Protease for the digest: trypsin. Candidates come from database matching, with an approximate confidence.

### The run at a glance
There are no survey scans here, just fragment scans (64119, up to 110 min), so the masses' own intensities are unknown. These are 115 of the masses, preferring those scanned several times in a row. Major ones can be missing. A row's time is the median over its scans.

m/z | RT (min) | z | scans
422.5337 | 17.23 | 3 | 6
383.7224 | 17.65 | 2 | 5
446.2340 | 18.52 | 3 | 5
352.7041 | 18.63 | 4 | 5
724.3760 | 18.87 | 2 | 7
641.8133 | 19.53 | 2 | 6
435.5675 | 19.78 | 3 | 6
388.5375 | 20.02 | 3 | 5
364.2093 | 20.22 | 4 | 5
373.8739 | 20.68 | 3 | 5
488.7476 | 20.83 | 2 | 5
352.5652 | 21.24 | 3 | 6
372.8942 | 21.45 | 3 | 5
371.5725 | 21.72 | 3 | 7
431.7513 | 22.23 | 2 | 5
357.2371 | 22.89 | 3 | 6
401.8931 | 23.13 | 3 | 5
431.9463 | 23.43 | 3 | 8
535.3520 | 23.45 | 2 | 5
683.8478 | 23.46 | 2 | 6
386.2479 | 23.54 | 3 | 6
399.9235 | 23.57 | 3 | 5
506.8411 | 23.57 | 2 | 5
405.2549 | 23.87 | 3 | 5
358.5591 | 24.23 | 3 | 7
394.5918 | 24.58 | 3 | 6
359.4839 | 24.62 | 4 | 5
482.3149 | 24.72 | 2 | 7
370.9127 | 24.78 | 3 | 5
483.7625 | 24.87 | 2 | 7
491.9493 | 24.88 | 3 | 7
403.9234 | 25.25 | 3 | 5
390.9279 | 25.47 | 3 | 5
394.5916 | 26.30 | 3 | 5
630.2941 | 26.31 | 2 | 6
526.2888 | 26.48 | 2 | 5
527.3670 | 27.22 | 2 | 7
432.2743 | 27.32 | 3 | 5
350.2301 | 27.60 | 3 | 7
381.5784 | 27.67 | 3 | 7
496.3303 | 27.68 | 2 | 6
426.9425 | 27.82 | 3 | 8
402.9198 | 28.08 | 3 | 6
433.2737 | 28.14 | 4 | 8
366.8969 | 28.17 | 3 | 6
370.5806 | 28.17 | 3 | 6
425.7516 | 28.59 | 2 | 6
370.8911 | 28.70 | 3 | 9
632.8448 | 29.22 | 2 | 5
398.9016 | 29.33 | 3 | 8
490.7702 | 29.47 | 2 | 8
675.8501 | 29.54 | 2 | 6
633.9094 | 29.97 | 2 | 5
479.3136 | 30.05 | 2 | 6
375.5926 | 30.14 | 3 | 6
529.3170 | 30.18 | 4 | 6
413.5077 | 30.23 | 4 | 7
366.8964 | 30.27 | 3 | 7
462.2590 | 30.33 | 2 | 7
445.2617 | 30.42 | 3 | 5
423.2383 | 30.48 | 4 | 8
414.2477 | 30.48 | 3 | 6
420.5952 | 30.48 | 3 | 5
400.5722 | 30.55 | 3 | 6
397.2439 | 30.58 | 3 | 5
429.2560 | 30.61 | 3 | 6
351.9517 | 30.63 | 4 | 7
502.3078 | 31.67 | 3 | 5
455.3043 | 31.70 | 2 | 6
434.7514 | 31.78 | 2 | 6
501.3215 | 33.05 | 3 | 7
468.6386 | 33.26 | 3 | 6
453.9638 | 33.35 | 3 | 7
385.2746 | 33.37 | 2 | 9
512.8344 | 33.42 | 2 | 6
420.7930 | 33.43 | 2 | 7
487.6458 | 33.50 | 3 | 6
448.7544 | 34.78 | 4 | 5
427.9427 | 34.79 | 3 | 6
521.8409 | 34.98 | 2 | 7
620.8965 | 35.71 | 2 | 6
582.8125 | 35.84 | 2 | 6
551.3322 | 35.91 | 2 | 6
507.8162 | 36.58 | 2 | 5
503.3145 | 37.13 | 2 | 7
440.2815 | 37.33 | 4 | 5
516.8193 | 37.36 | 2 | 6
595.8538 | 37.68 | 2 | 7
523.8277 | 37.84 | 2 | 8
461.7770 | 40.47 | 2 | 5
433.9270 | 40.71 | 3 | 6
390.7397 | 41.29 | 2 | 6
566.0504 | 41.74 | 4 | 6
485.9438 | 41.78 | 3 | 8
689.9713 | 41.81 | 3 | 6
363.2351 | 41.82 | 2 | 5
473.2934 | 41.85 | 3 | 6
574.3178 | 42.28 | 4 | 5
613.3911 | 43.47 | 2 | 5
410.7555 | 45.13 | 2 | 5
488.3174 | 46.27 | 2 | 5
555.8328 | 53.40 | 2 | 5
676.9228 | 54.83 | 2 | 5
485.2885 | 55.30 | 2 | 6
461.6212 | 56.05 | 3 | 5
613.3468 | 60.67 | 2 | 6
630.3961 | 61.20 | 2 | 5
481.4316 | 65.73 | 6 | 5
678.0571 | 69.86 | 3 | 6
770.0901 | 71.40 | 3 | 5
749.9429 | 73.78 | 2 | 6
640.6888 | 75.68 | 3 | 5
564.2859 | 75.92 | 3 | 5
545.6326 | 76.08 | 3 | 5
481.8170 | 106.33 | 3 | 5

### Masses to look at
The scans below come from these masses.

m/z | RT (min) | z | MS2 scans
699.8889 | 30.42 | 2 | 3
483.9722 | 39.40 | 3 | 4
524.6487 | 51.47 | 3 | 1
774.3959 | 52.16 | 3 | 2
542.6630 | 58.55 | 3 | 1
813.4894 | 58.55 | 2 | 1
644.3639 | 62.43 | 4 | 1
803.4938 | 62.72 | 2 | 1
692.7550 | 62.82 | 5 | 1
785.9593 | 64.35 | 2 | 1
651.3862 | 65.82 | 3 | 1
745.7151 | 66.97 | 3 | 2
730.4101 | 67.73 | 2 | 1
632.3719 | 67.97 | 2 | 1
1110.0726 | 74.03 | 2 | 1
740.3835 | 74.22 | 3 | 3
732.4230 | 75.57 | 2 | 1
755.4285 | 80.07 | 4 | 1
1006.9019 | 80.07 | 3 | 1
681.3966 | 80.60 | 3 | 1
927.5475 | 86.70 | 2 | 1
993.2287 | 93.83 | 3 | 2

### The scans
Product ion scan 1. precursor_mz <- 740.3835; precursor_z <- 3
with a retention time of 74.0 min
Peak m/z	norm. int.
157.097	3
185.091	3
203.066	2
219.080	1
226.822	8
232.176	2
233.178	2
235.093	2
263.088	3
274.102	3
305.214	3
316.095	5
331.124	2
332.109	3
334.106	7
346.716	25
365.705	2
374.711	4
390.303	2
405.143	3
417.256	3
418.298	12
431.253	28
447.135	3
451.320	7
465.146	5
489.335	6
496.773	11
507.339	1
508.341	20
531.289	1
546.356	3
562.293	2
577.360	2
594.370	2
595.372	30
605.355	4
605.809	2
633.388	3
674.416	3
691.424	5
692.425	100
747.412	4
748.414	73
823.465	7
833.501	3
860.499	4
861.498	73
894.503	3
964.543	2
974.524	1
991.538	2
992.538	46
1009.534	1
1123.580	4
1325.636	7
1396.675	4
Likeliest peptide: (+304.21)-IAGSDIMMSDAMPSGK(+304.21), secure
Fragment assignments: 451.32 (y1), 508.34 (y2), 595.37 (y3), 692.43 (y4), 346.72 (y4(2+)), 823.47 (y5), 894.50 (y6), 1009.53 (y7), 418.30 (b1), 489.34 (b2), 546.36 (b3), 633.39 (b4), 748.41 (b5), 861.50 (b6), 992.54 (b7), 1123.58 (b8), 1325.64 (b10), 1396.68 (b11), 577.36 (y3-18), 674.42 (y4-18), 974.52 (b7-18), 390.30 (a1), 833.50 (a6), 964.54 (a7), 157.10 (internal PS-28), 185.09 (internal PS), 203.07 (internal SD), 219.08 (internal MS), 235.09 (internal MM-28), 263.09 (internal MM), 274.10 (internal SDA), 316.10 (internal MSD-18), 331.12 (internal AGSD), 334.11 (internal MSD), 405.14 (internal MSDA), 465.15 (internal MMSD), 305.21 (tag ion)

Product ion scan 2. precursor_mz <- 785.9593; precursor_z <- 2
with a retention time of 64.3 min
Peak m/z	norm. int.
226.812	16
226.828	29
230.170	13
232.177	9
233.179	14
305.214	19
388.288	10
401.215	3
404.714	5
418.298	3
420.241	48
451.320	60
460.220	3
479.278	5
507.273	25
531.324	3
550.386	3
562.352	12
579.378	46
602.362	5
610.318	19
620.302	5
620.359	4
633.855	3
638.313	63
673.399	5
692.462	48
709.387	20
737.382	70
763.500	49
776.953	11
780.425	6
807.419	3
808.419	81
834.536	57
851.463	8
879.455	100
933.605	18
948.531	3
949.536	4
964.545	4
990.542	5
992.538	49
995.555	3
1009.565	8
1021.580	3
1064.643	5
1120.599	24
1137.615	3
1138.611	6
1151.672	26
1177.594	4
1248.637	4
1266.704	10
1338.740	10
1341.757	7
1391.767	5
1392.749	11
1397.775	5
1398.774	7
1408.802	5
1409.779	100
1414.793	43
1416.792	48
Likeliest peptide: (+304.21)-DSMVAALQK(+304.21), secure
Fragment assignments: 451.32 (y1), 579.38 (y2), 692.46 (y3), 763.50 (y4), 834.54 (y5), 933.61 (y6), 1064.64 (y7), 1151.67 (y8), 420.24 (b1), 507.27 (b2), 638.31 (b3), 737.38 (b4), 808.42 (b5), 879.46 (b6), 992.54 (b7), 1120.60 (b8), 562.35 (y2-17), 620.30 (b3-18), 479.28 (a2), 610.32 (a3), 709.39 (a4), 780.43 (a5), 851.46 (a6), 964.55 (a7), 776.95 (p-18(2+)), 305.21 (tag ion)

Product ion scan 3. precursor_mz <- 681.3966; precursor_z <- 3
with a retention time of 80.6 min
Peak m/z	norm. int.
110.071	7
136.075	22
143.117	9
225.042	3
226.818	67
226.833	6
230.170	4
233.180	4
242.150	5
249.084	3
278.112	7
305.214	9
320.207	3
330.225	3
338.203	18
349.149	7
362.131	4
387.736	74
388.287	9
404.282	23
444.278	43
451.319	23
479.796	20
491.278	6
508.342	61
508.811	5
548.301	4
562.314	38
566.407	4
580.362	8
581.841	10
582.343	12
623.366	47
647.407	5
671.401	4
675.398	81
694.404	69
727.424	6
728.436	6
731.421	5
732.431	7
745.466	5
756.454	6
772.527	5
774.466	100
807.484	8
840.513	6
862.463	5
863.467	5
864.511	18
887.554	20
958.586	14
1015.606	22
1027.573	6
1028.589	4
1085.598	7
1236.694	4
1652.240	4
Likeliest peptide: (+304.21)-GAEIVLAGYGIADGK(+304.21), secure
Fragment assignments: 451.32 (y1), 508.34 (y2), 623.37 (y3), 694.40 (y4), 807.48 (y5), 864.51 (y6), 1027.57 (y7), 562.31 (b3), 675.40 (b4), 774.47 (b5), 887.55 (b6), 958.59 (b7), 1015.61 (b8), 756.45 (b5-18), 647.41 (a4), 242.15 (internal LAG), 278.11 (internal GYG), 349.15 (internal AGYG), 136.08 (immonium Y), 305.21 (tag ion)

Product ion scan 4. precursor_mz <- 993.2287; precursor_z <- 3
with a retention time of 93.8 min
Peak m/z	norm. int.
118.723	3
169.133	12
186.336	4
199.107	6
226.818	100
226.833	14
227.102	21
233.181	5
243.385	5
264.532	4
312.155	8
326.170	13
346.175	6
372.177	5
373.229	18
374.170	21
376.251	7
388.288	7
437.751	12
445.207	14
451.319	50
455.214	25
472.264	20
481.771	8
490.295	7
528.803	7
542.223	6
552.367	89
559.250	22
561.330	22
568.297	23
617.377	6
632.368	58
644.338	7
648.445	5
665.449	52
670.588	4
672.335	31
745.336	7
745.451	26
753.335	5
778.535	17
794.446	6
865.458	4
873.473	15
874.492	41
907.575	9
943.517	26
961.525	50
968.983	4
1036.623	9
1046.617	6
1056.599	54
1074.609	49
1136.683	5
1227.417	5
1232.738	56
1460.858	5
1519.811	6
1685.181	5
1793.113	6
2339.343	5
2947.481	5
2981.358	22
Likeliest peptide: (+304.21)-ANAALESLPEFANLPVEELITK(+304.21), secure
Fragment assignments: 451.32 (y1), 552.37 (y2), 665.45 (y3), 778.54 (y4), 907.58 (y5), 1036.62 (y6), 1232.74 (y8), 376.25 (b1), 490.30 (b2), 561.33 (b3), 632.37 (b4), 745.45 (b5), 874.49 (b6), 961.53 (b7), 1074.61 (b8), 943.52 (b7-18), 1056.60 (b8-18), 1046.62 (a8), 199.11 (internal PE-28), 227.10 (internal PE), 326.17 (internal PVE), 372.18 (internal EEL), 374.17 (internal PEF), 445.21 (internal PEFA), 455.21 (internal PVEE), 559.25 (internal PEFAN), 568.30 (internal PVEEL), 672.34 (internal PEFANL)

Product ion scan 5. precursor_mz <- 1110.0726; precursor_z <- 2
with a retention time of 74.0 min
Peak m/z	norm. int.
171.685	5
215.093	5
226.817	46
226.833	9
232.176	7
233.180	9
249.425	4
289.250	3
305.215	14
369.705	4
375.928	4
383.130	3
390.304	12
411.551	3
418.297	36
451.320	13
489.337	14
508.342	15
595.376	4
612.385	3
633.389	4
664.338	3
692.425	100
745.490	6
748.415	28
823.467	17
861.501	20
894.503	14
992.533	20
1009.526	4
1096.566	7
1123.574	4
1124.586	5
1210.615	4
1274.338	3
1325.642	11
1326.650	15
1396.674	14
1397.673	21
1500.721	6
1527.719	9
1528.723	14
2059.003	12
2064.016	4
Same neutral mass as scan 1, at another charge and at about the same time. Recurring here: that scan's b11, y1, y2, y3, y4, y5, y6 and y7.
Likeliest peptide: (+304.21)-IAGSDIMMSDAMPSGK(+304.21), secure
Fragment assignments: 451.32 (y1), 508.34 (y2), 595.38 (y3), 692.43 (y4), 823.47 (y5), 894.50 (y6), 1009.53 (y7), 1096.57 (y8), 418.30 (b1), 489.34 (b2), 633.39 (b4), 748.42 (b5), 861.50 (b6), 992.53 (b7), 1123.57 (b8), 1210.62 (b9), 1325.64 (b10), 1396.67 (b11), 1527.72 (b12), 390.30 (a1), 305.22 (tag ion), 1124.59 (b8 iso1), 1326.65 (b10 iso1), 1397.67 (b11 iso1), 1528.72 (b12 iso1)

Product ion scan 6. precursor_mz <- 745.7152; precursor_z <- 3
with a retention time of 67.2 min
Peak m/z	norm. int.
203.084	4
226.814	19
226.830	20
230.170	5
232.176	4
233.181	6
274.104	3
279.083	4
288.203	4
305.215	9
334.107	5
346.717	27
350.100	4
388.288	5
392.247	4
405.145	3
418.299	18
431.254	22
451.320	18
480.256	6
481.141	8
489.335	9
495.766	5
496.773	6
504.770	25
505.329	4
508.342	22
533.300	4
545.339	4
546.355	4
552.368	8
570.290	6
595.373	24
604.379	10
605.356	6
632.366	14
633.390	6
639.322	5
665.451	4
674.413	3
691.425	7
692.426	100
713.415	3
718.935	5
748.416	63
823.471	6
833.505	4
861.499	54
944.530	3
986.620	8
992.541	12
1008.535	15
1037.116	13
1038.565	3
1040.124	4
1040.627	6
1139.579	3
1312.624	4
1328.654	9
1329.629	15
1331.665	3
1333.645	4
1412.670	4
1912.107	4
Relative to scan 5, the neutral mass is about 15.99 Da heavier. The peaks in common include that scan's b4, b5, b6, y1, y2, y3, y4 and y5. Moved by the same mass: scan 5's b7 to 1008.54, b8 to 1139.58, b11 to 1412.67.
Likeliest peptide: (+304.21)-IAGSDIM(+15.99)MSDAMPSGK(+304.21), uncertain; (+304.21)-IAGSDIMM(+15.99)SDAMPSGK(+304.21), uncertain
Fragment assignments, assuming the first: 451.32 (y1), 508.34 (y2), 595.37 (y3), 692.43 (y4), 346.72 (y4(2+)), 823.47 (y5), 418.30 (b1), 489.34 (b2), 546.36 (b3), 633.39 (b4), 748.42 (b5), 861.50 (b6), 1008.54 (b7), 1139.58 (b8), 1412.67 (b11), 674.41 (y4-18), 833.51 (a6), 203.08 (internal AM), 274.10 (internal SDA), 279.08 (internal M(+15.99)M), 334.11 (internal MSD), 405.15 (internal MSDA), 481.14 (internal M(+15.99)MSD), 305.22 (tag ion)

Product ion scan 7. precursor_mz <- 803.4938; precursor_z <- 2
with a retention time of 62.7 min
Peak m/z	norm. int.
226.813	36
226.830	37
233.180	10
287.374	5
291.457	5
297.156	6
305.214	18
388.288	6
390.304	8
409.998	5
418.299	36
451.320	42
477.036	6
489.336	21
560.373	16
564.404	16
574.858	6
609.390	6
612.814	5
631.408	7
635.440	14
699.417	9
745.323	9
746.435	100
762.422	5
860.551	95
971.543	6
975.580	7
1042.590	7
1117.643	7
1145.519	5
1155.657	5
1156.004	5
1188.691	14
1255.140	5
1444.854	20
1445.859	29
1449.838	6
Likeliest peptide: (+304.21)-LAAADPQALK(+304.21), secure
Fragment assignments: 451.32 (y1), 564.40 (y2), 635.44 (y3), 860.55 (y5), 975.58 (y6), 1117.64 (y8), 1188.69 (y9), 418.30 (b1), 489.34 (b2), 560.37 (b3), 631.41 (b4), 746.44 (b5), 971.54 (b7), 1042.59 (b8), 1155.66 (b9), 390.30 (a1), 297.16 (internal PQA), 305.21 (tag ion)

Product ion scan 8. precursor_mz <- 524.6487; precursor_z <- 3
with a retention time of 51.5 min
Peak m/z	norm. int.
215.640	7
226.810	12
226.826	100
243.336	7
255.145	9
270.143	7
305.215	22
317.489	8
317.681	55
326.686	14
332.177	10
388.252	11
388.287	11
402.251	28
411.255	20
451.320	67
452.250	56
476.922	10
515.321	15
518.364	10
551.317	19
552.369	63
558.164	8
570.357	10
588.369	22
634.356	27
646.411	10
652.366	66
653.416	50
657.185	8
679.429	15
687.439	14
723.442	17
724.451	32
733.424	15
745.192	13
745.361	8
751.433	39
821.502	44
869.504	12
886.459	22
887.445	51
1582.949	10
Likeliest peptide: (+304.21)-M(+15.99)VTVPATTK(+304.21), secure
Fragment assignments: 451.32 (y1), 552.37 (y2), 653.42 (y3), 724.45 (y4), 821.50 (y5), 411.26 (y5(2+)), 452.25 (b1), 551.32 (b2), 652.37 (b3), 751.43 (b4), 402.25 (y5-18(2+)), 588.37 (b3-64), 634.36 (b3-18), 687.44 (b4-64), 733.42 (b4-18), 723.44 (a4), 270.14 (internal PAT), 305.22 (tag ion)

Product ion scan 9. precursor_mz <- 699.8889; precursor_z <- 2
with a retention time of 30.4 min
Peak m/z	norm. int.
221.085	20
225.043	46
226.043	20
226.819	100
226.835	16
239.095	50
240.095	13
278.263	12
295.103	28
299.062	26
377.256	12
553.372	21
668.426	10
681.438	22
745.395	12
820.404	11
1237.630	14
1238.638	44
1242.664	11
Likeliest peptide: unassigned

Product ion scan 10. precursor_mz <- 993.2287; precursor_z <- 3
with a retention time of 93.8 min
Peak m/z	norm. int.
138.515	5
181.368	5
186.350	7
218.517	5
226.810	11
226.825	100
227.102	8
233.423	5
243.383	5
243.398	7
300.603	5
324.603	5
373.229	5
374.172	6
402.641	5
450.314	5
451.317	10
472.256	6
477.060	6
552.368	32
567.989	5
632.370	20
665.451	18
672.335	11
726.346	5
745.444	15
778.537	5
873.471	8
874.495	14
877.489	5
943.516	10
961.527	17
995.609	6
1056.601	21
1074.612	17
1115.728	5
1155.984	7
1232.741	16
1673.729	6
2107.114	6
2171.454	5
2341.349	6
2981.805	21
The same precursor as scan 4 and at about the same time. The peaks in common include scan 4's b6, b7, b8, y1, y2, y3, y4 and y8.
Likeliest peptide: (+304.21)-ANAALESLPEFANLPVEELITK(+304.21), probable
Fragment assignments: 451.32 (y1), 552.37 (y2), 665.45 (y3), 778.54 (y4), 1232.74 (y8), 632.37 (b4), 874.50 (b6), 961.53 (b7), 1074.61 (b8), 943.52 (b7-18), 1056.60 (b8-18), 374.17 (internal PEF), 672.34 (internal PEFANL)

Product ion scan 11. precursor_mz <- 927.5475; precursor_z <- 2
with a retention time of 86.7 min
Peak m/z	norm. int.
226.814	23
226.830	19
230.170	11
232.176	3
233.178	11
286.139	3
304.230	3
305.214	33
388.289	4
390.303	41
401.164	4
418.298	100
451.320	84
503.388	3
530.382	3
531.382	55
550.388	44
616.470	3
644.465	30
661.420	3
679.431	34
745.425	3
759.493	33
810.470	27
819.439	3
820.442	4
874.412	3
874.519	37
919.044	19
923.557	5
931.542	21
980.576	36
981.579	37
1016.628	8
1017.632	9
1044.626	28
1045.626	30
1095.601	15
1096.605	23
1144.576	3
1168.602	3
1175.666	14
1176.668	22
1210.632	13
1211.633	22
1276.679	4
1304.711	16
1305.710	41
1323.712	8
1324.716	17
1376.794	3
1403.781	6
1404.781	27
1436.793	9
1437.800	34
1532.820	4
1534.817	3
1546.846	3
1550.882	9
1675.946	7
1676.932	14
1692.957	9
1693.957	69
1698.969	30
Likeliest peptide: (+304.21)-ILLDDGLMEVK(+304.21), secure
Fragment assignments: 451.32 (y1), 550.39 (y2), 679.43 (y3), 810.47 (y4), 923.56 (y5), 980.58 (y6), 1095.60 (y7), 1210.63 (y8), 1323.71 (y9), 1436.79 (y10), 418.30 (b1), 531.38 (b2), 644.47 (b3), 759.49 (b4), 874.52 (b5), 931.54 (b6), 1044.63 (b7), 1175.67 (b8), 1304.71 (b9), 1403.78 (b10), 661.42 (y3-18), 1305.71 (y9-18), 390.30 (a1), 503.39 (a2), 616.47 (a3), 1016.63 (a7), 286.14 (internal DGL), 401.16 (internal LDDG), 305.21 (tag ion), 981.58 (y6 iso1), 1017.63 (a7 iso1), 1045.63 (b7 iso1)

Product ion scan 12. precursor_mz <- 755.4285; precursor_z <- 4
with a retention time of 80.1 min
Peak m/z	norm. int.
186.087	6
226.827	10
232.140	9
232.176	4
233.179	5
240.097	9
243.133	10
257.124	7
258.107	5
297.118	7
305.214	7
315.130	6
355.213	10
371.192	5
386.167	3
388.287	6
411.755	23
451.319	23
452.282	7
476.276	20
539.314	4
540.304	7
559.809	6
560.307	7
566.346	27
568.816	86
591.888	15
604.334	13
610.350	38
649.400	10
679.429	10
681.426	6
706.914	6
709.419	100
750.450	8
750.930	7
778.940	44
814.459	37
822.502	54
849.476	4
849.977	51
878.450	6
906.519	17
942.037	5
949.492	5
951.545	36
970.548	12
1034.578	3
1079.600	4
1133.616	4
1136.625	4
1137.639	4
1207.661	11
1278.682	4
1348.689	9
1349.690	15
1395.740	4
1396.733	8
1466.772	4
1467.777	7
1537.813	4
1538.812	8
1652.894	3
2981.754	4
Likeliest peptide: (+304.21)-FSAVLEQGAIAAGSDDK(+304.21)AIDK(+304.21), secure
Fragment assignments: 451.32 (y1), 566.35 (y2), 679.43 (y3), 591.89 (y5(2+)), 649.40 (y6(2+)), 706.91 (y7(2+)), 778.94 (y9(2+)), 814.46 (y10(2+)), 849.98 (y11(2+)), 906.52 (y12(2+)), 942.04 (y13(2+)), 970.55 (y14(2+)), 1034.58 (y15(2+)), 452.28 (b1), 539.31 (b2), 610.35 (b3), 709.42 (b4), 822.50 (b5), 951.55 (b6), 1079.60 (b7), 1136.63 (b8), 1207.66 (b9), 681.43 (a4), 750.93 (p-18(4+)), 186.09 (internal QG), 240.10 (internal EQ-18), 243.13 (internal LE), 257.12 (internal QGA), 258.11 (internal EQ), 297.12 (internal EQG-18), 315.13 (internal EQG), 371.19 (internal LEQ), 386.17 (internal EQGA), 305.21 (tag ion)

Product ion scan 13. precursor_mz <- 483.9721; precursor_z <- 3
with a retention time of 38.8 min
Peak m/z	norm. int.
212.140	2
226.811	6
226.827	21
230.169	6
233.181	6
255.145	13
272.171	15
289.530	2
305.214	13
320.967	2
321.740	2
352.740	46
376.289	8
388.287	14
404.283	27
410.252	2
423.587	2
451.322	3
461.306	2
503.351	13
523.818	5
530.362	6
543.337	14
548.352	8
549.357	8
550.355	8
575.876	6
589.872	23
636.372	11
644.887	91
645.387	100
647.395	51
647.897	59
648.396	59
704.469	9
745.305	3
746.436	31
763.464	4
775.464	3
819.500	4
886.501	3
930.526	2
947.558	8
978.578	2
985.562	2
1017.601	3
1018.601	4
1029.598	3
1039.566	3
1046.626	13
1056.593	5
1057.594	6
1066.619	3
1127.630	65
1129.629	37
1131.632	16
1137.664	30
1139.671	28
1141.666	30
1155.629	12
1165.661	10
Likeliest peptide: (+304.21)-VVQDK(+304.21)PR, secure
Fragment assignments: 272.17 (y2), 704.47 (y3), 352.74 (y3(2+)), 819.50 (y4), 410.25 (y4(2+)), 947.56 (y5), 1046.63 (y6), 523.82 (y6(2+)), 404.28 (b1), 503.35 (b2), 746.44 (b4), 589.87 (b5(2+)), 255.15 (y2-17), 930.53 (y5-17), 1029.60 (y6-17), 376.29 (a1), 645.39 (internal DK(+304.21)P), 775.46 (internal VQDK(+304.21)), 305.21 (tag ion)

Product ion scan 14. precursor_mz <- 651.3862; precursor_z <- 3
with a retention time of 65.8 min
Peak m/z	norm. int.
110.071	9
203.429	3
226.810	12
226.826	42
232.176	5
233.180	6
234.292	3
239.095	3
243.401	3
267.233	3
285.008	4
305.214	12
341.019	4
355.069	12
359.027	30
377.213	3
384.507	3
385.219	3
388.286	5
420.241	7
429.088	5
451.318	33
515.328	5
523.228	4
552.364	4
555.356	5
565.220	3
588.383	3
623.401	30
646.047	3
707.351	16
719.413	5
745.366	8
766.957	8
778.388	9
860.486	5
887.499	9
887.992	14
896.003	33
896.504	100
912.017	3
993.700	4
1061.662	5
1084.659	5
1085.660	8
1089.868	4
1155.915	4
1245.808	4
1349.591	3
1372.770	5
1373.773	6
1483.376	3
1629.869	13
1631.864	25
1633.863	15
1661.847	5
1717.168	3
Likeliest peptide: (+304.21)-DTADALNK(+304.21)LNLR, probable
Fragment assignments: 515.33 (y4), 1061.66 (y6), 1245.81 (y8), 623.40 (y8(2+)), 766.96 (y11(2+)), 420.24 (b1), 707.35 (b4), 778.39 (b5), 719.41 (b8(2+)), 385.22 (y3-17), 305.21 (tag ion)

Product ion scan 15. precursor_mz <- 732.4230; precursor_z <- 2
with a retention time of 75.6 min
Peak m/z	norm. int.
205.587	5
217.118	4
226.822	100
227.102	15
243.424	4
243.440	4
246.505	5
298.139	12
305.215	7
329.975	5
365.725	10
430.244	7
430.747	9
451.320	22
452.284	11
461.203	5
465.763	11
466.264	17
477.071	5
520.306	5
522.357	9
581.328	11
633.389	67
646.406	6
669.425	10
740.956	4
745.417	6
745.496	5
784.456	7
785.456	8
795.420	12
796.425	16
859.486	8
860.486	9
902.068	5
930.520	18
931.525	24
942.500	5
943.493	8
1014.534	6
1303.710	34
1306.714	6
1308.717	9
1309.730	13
Likeliest peptide: (+304.21)-FEVDFAK(+304.21), secure
Fragment assignments: 451.32 (y1), 522.36 (y2), 669.43 (y3), 784.46 (y4), 452.28 (b1), 581.33 (b2), 795.42 (b4), 942.50 (b5), 305.22 (tag ion)

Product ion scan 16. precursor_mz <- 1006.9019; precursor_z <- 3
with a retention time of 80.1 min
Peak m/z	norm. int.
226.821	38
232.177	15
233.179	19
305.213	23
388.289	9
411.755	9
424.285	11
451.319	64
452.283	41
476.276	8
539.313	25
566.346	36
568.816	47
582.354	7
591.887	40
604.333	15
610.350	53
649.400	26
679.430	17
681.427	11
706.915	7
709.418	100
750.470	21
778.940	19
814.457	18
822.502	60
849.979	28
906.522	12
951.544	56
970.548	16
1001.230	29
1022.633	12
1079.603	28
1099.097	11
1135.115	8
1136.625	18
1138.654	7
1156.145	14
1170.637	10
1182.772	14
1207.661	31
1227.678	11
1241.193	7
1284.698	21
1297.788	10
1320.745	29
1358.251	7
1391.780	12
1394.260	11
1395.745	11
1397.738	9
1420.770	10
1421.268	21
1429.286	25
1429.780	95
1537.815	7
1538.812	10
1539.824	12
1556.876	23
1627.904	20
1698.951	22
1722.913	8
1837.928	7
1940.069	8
Same neutral mass as scan 12, in a different charge state and at about the same time. Shared peaks include that scan's y5(2+), y6(2+), y7(2+), y9(2+), y10(2+), y11(2+), y12(2+) and y14(2+).
Likeliest peptide: (+304.21)-FSAVLEQGAIAAGSDDK(+304.21)AIDK(+304.21), secure
Fragment assignments: 451.32 (y1), 566.35 (y2), 679.43 (y3), 750.47 (y4), 1182.77 (y5), 591.89 (y5(2+)), 1297.79 (y6), 649.40 (y6(2+)), 706.92 (y7(2+)), 1556.88 (y9), 778.94 (y9(2+)), 1627.90 (y10), 814.46 (y10(2+)), 1698.95 (y11), 849.98 (y11(2+)), 906.52 (y12(2+)), 970.55 (y14(2+)), 1099.10 (y16(2+)), 452.28 (b1), 539.31 (b2), 610.35 (b3), 709.42 (b4), 822.50 (b5), 951.54 (b6), 1079.60 (b7), 1136.63 (b8), 1207.66 (b9), 1320.75 (b10), 1391.78 (b11), 1135.12 (b17(2+)), 1170.64 (b18(2+)), 1284.70 (b20(2+)), 424.29 (a1), 582.35 (a3), 681.43 (a4), 1001.23 (p-17(3+)), 305.21 (tag ion)

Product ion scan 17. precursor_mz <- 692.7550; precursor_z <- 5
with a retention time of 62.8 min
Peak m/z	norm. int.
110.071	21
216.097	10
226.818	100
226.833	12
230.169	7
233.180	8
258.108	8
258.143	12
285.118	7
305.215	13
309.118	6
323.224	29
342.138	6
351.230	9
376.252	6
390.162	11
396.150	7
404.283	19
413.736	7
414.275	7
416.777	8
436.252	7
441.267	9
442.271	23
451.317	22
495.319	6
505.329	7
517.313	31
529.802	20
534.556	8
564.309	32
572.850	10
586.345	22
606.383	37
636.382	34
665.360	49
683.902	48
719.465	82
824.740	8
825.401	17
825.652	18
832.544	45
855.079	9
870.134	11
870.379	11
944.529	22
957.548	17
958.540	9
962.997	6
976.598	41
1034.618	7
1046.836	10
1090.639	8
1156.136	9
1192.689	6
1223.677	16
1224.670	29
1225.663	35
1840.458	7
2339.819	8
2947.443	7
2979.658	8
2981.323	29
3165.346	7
Likeliest peptide: none found

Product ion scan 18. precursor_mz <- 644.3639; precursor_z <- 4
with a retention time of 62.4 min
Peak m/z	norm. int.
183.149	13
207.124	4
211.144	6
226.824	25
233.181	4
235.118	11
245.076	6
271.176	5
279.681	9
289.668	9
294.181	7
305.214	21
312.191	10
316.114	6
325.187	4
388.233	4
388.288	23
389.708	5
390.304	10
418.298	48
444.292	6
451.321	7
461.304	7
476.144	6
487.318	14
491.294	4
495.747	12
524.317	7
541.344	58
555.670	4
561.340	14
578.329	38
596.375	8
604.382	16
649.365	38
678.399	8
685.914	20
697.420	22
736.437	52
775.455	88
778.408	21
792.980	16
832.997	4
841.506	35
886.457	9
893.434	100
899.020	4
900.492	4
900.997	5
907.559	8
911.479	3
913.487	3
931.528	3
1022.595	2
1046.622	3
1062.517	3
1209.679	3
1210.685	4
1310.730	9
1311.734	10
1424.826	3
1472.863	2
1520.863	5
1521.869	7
Likeliest peptide: (+304.21)-IC(+57.02)AEDPITYK(+304.21)PHPGVIR, secure
Fragment assignments: 444.29 (y4), 541.34 (y5), 271.18 (y5(2+)), 678.40 (y6), 775.46 (y7), 388.23 (y7(2+)), 604.38 (y8(2+)), 685.91 (y9(2+)), 736.44 (y10(2+)), 491.29 (y10(3+)), 792.98 (y11(2+)), 841.51 (y12(2+)), 561.34 (y12(3+)), 899.02 (y13(2+)), 418.30 (b1), 578.33 (b2), 649.37 (b3), 778.41 (b4), 893.43 (b5), 900.49 (b10(2+)), 524.32 (y5-17), 833.00 (y12-17(2+)), 390.30 (a1), 183.15 (internal PI-28), 207.12 (internal PH-28), 211.14 (internal PI), 235.12 (internal PH), 245.08 (internal ED), 294.18 (internal PIT-18), 312.19 (internal PIT), 316.11 (internal AED), 476.14 (internal C(+57.02)AED), 596.38 (internal YK(+304.21)), 697.42 (internal TYK(+304.21)), 907.56 (internal PITYK(+304.21)), 305.21 (tag ion), 901.00 (b10(2+) iso1)

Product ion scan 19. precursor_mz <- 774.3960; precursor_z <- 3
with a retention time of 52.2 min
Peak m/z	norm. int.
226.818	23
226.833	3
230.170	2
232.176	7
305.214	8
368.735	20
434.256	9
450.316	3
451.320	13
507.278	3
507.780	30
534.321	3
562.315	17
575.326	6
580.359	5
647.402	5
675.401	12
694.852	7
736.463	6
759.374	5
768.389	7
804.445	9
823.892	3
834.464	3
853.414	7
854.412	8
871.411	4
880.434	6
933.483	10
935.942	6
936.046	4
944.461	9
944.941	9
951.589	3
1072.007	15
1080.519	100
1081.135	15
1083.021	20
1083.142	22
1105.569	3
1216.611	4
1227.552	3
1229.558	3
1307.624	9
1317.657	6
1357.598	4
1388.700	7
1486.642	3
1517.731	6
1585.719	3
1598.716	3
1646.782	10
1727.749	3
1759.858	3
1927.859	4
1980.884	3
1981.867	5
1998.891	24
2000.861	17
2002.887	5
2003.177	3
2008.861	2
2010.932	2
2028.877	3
Likeliest peptide: (+304.21)-Q(+0.98)QIEEATSDYDREK(+304.21), secure
Fragment assignments: 451.32 (y1), 580.36 (y2), 736.46 (y3), 368.74 (y3(2+)), 507.78 (y5(2+)), 1216.61 (y7), 1317.66 (y8), 1388.70 (y9), 694.85 (y9(2+)), 1517.73 (y10), 759.37 (y10(2+)), 1646.78 (y11), 823.89 (y11(2+)), 1759.86 (y12), 880.43 (y12(2+)), 944.46 (y13(2+)), 434.26 (b1), 562.32 (b2), 675.40 (b3), 804.45 (b4), 933.48 (b5), 1105.57 (b7), 1307.62 (b9), 1585.72 (b11), 871.41 (b12(2+)), 935.94 (b13(2+)), 834.46 (y4-17), 534.32 (a2), 647.40 (a3), 768.39 (p-18(3+)), 305.21 (tag ion)

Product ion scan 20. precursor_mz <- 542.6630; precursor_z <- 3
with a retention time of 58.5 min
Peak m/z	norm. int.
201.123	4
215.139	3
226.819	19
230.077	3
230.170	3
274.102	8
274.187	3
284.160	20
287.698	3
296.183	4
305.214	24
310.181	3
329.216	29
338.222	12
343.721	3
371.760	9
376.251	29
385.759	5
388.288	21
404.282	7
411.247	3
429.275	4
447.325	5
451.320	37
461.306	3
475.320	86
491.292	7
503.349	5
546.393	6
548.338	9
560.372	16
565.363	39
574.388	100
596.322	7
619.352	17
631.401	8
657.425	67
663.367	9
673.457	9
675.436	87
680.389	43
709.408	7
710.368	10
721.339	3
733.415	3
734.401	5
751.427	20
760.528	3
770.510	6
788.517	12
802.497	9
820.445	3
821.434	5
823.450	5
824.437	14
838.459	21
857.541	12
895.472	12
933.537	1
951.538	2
Likeliest peptide: (+304.21)-AVVTLSADNK(+304.21), secure
Fragment assignments: 451.32 (y1), 565.36 (y2), 680.39 (y3), 751.43 (y4), 838.46 (y5), 951.54 (y6), 376.25 (b1), 475.32 (b2), 574.39 (b3), 675.44 (b4), 788.52 (b5), 548.34 (y2-17), 663.37 (y3-17), 733.42 (y4-18), 734.40 (y4-17), 820.45 (y5-18), 821.43 (y5-17), 933.54 (y6-18), 657.43 (b4-18), 770.51 (b5-18), 857.54 (b6-18), 447.33 (a2), 546.39 (a3), 760.53 (a5), 201.12 (internal VT), 215.14 (internal TL), 230.08 (internal DN), 274.10 (internal SAD), 305.21 (tag ion)
Probably mixed in: (+304.21)-VVGLEINANHVR, charge 3, m/z 542.32; its peaks: 274.19 (y2), 411.25 (y3), 503.35 (b2), 560.37 (b3), 596.32 (y5), 673.46 (b4), 710.37 (y6), 802.50 (b5), 823.45 (y7)

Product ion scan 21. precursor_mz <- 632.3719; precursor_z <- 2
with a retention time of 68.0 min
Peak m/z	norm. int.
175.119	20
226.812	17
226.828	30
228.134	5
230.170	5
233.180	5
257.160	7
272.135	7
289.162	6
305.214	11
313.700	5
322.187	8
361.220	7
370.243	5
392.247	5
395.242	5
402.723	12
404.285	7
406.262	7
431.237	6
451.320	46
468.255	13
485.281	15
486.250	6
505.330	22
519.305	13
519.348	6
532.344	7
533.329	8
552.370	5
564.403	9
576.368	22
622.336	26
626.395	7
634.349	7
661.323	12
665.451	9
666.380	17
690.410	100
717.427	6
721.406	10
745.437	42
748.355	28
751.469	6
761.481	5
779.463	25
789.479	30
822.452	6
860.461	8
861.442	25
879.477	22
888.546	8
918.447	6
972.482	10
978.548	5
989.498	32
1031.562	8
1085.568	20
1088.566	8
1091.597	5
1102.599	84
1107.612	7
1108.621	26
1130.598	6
Likeliest peptide: (+304.21)-VDFIPVNR, secure
Fragment assignments: 175.12 (y1), 289.16 (y2), 485.28 (y4), 745.44 (y6), 860.46 (y7), 404.29 (b1), 519.31 (b2), 666.38 (b3), 779.46 (b4), 272.14 (y2-17), 468.26 (y4-17), 751.47 (a4), 305.21 (tag ion)

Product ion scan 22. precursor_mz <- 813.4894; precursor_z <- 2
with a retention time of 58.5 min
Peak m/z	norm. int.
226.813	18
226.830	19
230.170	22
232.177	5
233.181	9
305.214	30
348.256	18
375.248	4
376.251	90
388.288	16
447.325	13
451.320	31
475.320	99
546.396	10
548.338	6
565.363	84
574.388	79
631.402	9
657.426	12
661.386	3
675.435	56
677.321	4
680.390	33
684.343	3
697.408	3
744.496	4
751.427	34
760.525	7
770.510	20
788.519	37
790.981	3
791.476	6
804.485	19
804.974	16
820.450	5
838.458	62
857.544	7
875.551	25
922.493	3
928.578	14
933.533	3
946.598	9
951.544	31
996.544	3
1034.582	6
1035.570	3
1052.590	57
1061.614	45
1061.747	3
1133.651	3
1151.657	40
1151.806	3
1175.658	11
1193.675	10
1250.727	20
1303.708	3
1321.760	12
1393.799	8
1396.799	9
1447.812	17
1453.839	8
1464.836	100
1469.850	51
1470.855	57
The same neutral mass as scan 20, in a different charge state and at about the same time. Recurring here: that scan's b4, b5, y1, y2, y3, y4, y5 and y6.
Likeliest peptide: (+304.21)-AVVTLSADNK(+304.21), secure
Fragment assignments: 451.32 (y1), 565.36 (y2), 680.39 (y3), 751.43 (y4), 838.46 (y5), 951.54 (y6), 1052.59 (y7), 1151.66 (y8), 1250.73 (y9), 376.25 (b1), 475.32 (b2), 574.39 (b3), 675.44 (b4), 788.52 (b5), 875.55 (b6), 946.60 (b7), 1061.61 (b8), 1175.66 (b9), 548.34 (y2-17), 820.45 (y5-18), 933.53 (y6-18), 1034.58 (y7-18), 1035.57 (y7-17), 1133.65 (y8-18), 657.43 (b4-18), 770.51 (b5-18), 857.54 (b6-18), 928.58 (b7-18), 348.26 (a1), 447.33 (a2), 546.40 (a3), 760.53 (a5), 804.49 (p-18(2+)), 804.97 (p-17(2+)), 305.21 (tag ion)

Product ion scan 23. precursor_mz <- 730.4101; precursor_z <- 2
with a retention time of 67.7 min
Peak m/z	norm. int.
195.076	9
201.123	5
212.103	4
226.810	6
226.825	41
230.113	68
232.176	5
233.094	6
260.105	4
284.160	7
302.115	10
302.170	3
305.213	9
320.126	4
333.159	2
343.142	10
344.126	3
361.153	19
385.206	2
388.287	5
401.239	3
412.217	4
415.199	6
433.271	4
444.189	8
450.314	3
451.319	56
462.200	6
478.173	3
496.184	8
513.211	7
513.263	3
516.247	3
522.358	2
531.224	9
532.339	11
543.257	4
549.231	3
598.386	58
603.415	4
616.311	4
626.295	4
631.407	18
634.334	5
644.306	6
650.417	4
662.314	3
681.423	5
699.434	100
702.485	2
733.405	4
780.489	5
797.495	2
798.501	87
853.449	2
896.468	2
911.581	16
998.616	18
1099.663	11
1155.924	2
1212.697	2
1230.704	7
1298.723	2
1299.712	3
Likeliest peptide: TQMTSIVTFK(+304.21), secure
Fragment assignments: 451.32 (y1), 598.39 (y2), 699.43 (y3), 798.50 (y4), 911.58 (y5), 998.62 (y6), 1099.66 (y7), 1230.70 (y8), 230.11 (b2), 361.15 (b3), 462.20 (b4), 549.23 (b5), 662.31 (b6), 681.42 (y3-18), 780.49 (y4-18), 1212.70 (y8-18), 212.10 (b2-18), 343.14 (b3-18), 344.13 (b3-17), 444.19 (b4-18), 531.22 (b5-18), 644.31 (b6-18), 333.16 (a3), 201.12 (internal SI), 233.09 (internal MT), 260.11 (internal QM), 284.16 (internal TSI-18), 302.12 (internal MTS-18), 302.17 (internal TSI), 320.13 (internal MTS), 401.24 (internal TSIV), 305.21 (tag ion)

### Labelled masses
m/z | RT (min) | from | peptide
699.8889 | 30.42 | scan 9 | not assigned
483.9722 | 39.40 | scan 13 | (+304.21)-VVQDK(+304.21)PR
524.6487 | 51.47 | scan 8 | (+304.21)-M(+15.99)VTVPATTK(+304.21)
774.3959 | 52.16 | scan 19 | (+304.21)-Q(+0.98)QIEEATSDYDREK(+304.21)
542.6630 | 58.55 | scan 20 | (+304.21)-AVVTLSADNK(+304.21)
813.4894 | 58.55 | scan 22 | (+304.21)-AVVTLSADNK(+304.21)
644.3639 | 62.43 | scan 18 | (+304.21)-IC(+57.02)AEDPITYK(+304.21)PHPGVIR
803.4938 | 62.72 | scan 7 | (+304.21)-LAAADPQALK(+304.21)
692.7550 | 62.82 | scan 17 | not assigned
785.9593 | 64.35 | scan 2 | (+304.21)-DSMVAALQK(+304.21)
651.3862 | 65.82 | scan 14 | (+304.21)-DTADALNK(+304.21)LNLR
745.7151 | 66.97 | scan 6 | (+304.21)-IAGSDIM(+15.99)MSDAMPSGK(+304.21) (site uncertain)
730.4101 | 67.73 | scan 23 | TQMTSIVTFK(+304.21)
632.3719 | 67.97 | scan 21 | (+304.21)-VDFIPVNR
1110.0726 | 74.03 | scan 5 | (+304.21)-IAGSDIMMSDAMPSGK(+304.21)
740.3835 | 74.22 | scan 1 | (+304.21)-IAGSDIMMSDAMPSGK(+304.21)
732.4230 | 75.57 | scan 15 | (+304.21)-FEVDFAK(+304.21)
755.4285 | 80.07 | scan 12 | (+304.21)-FSAVLEQGAIAAGSDDK(+304.21)AIDK(+304.21)
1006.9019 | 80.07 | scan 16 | (+304.21)-FSAVLEQGAIAAGSDDK(+304.21)AIDK(+304.21)
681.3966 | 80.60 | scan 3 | (+304.21)-GAEIVLAGYGIADGK(+304.21)
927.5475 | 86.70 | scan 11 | (+304.21)-ILLDDGLMEVK(+304.21)
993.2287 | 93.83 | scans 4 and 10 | (+304.21)-ANAALESLPEFANLPVEELITK(+304.21)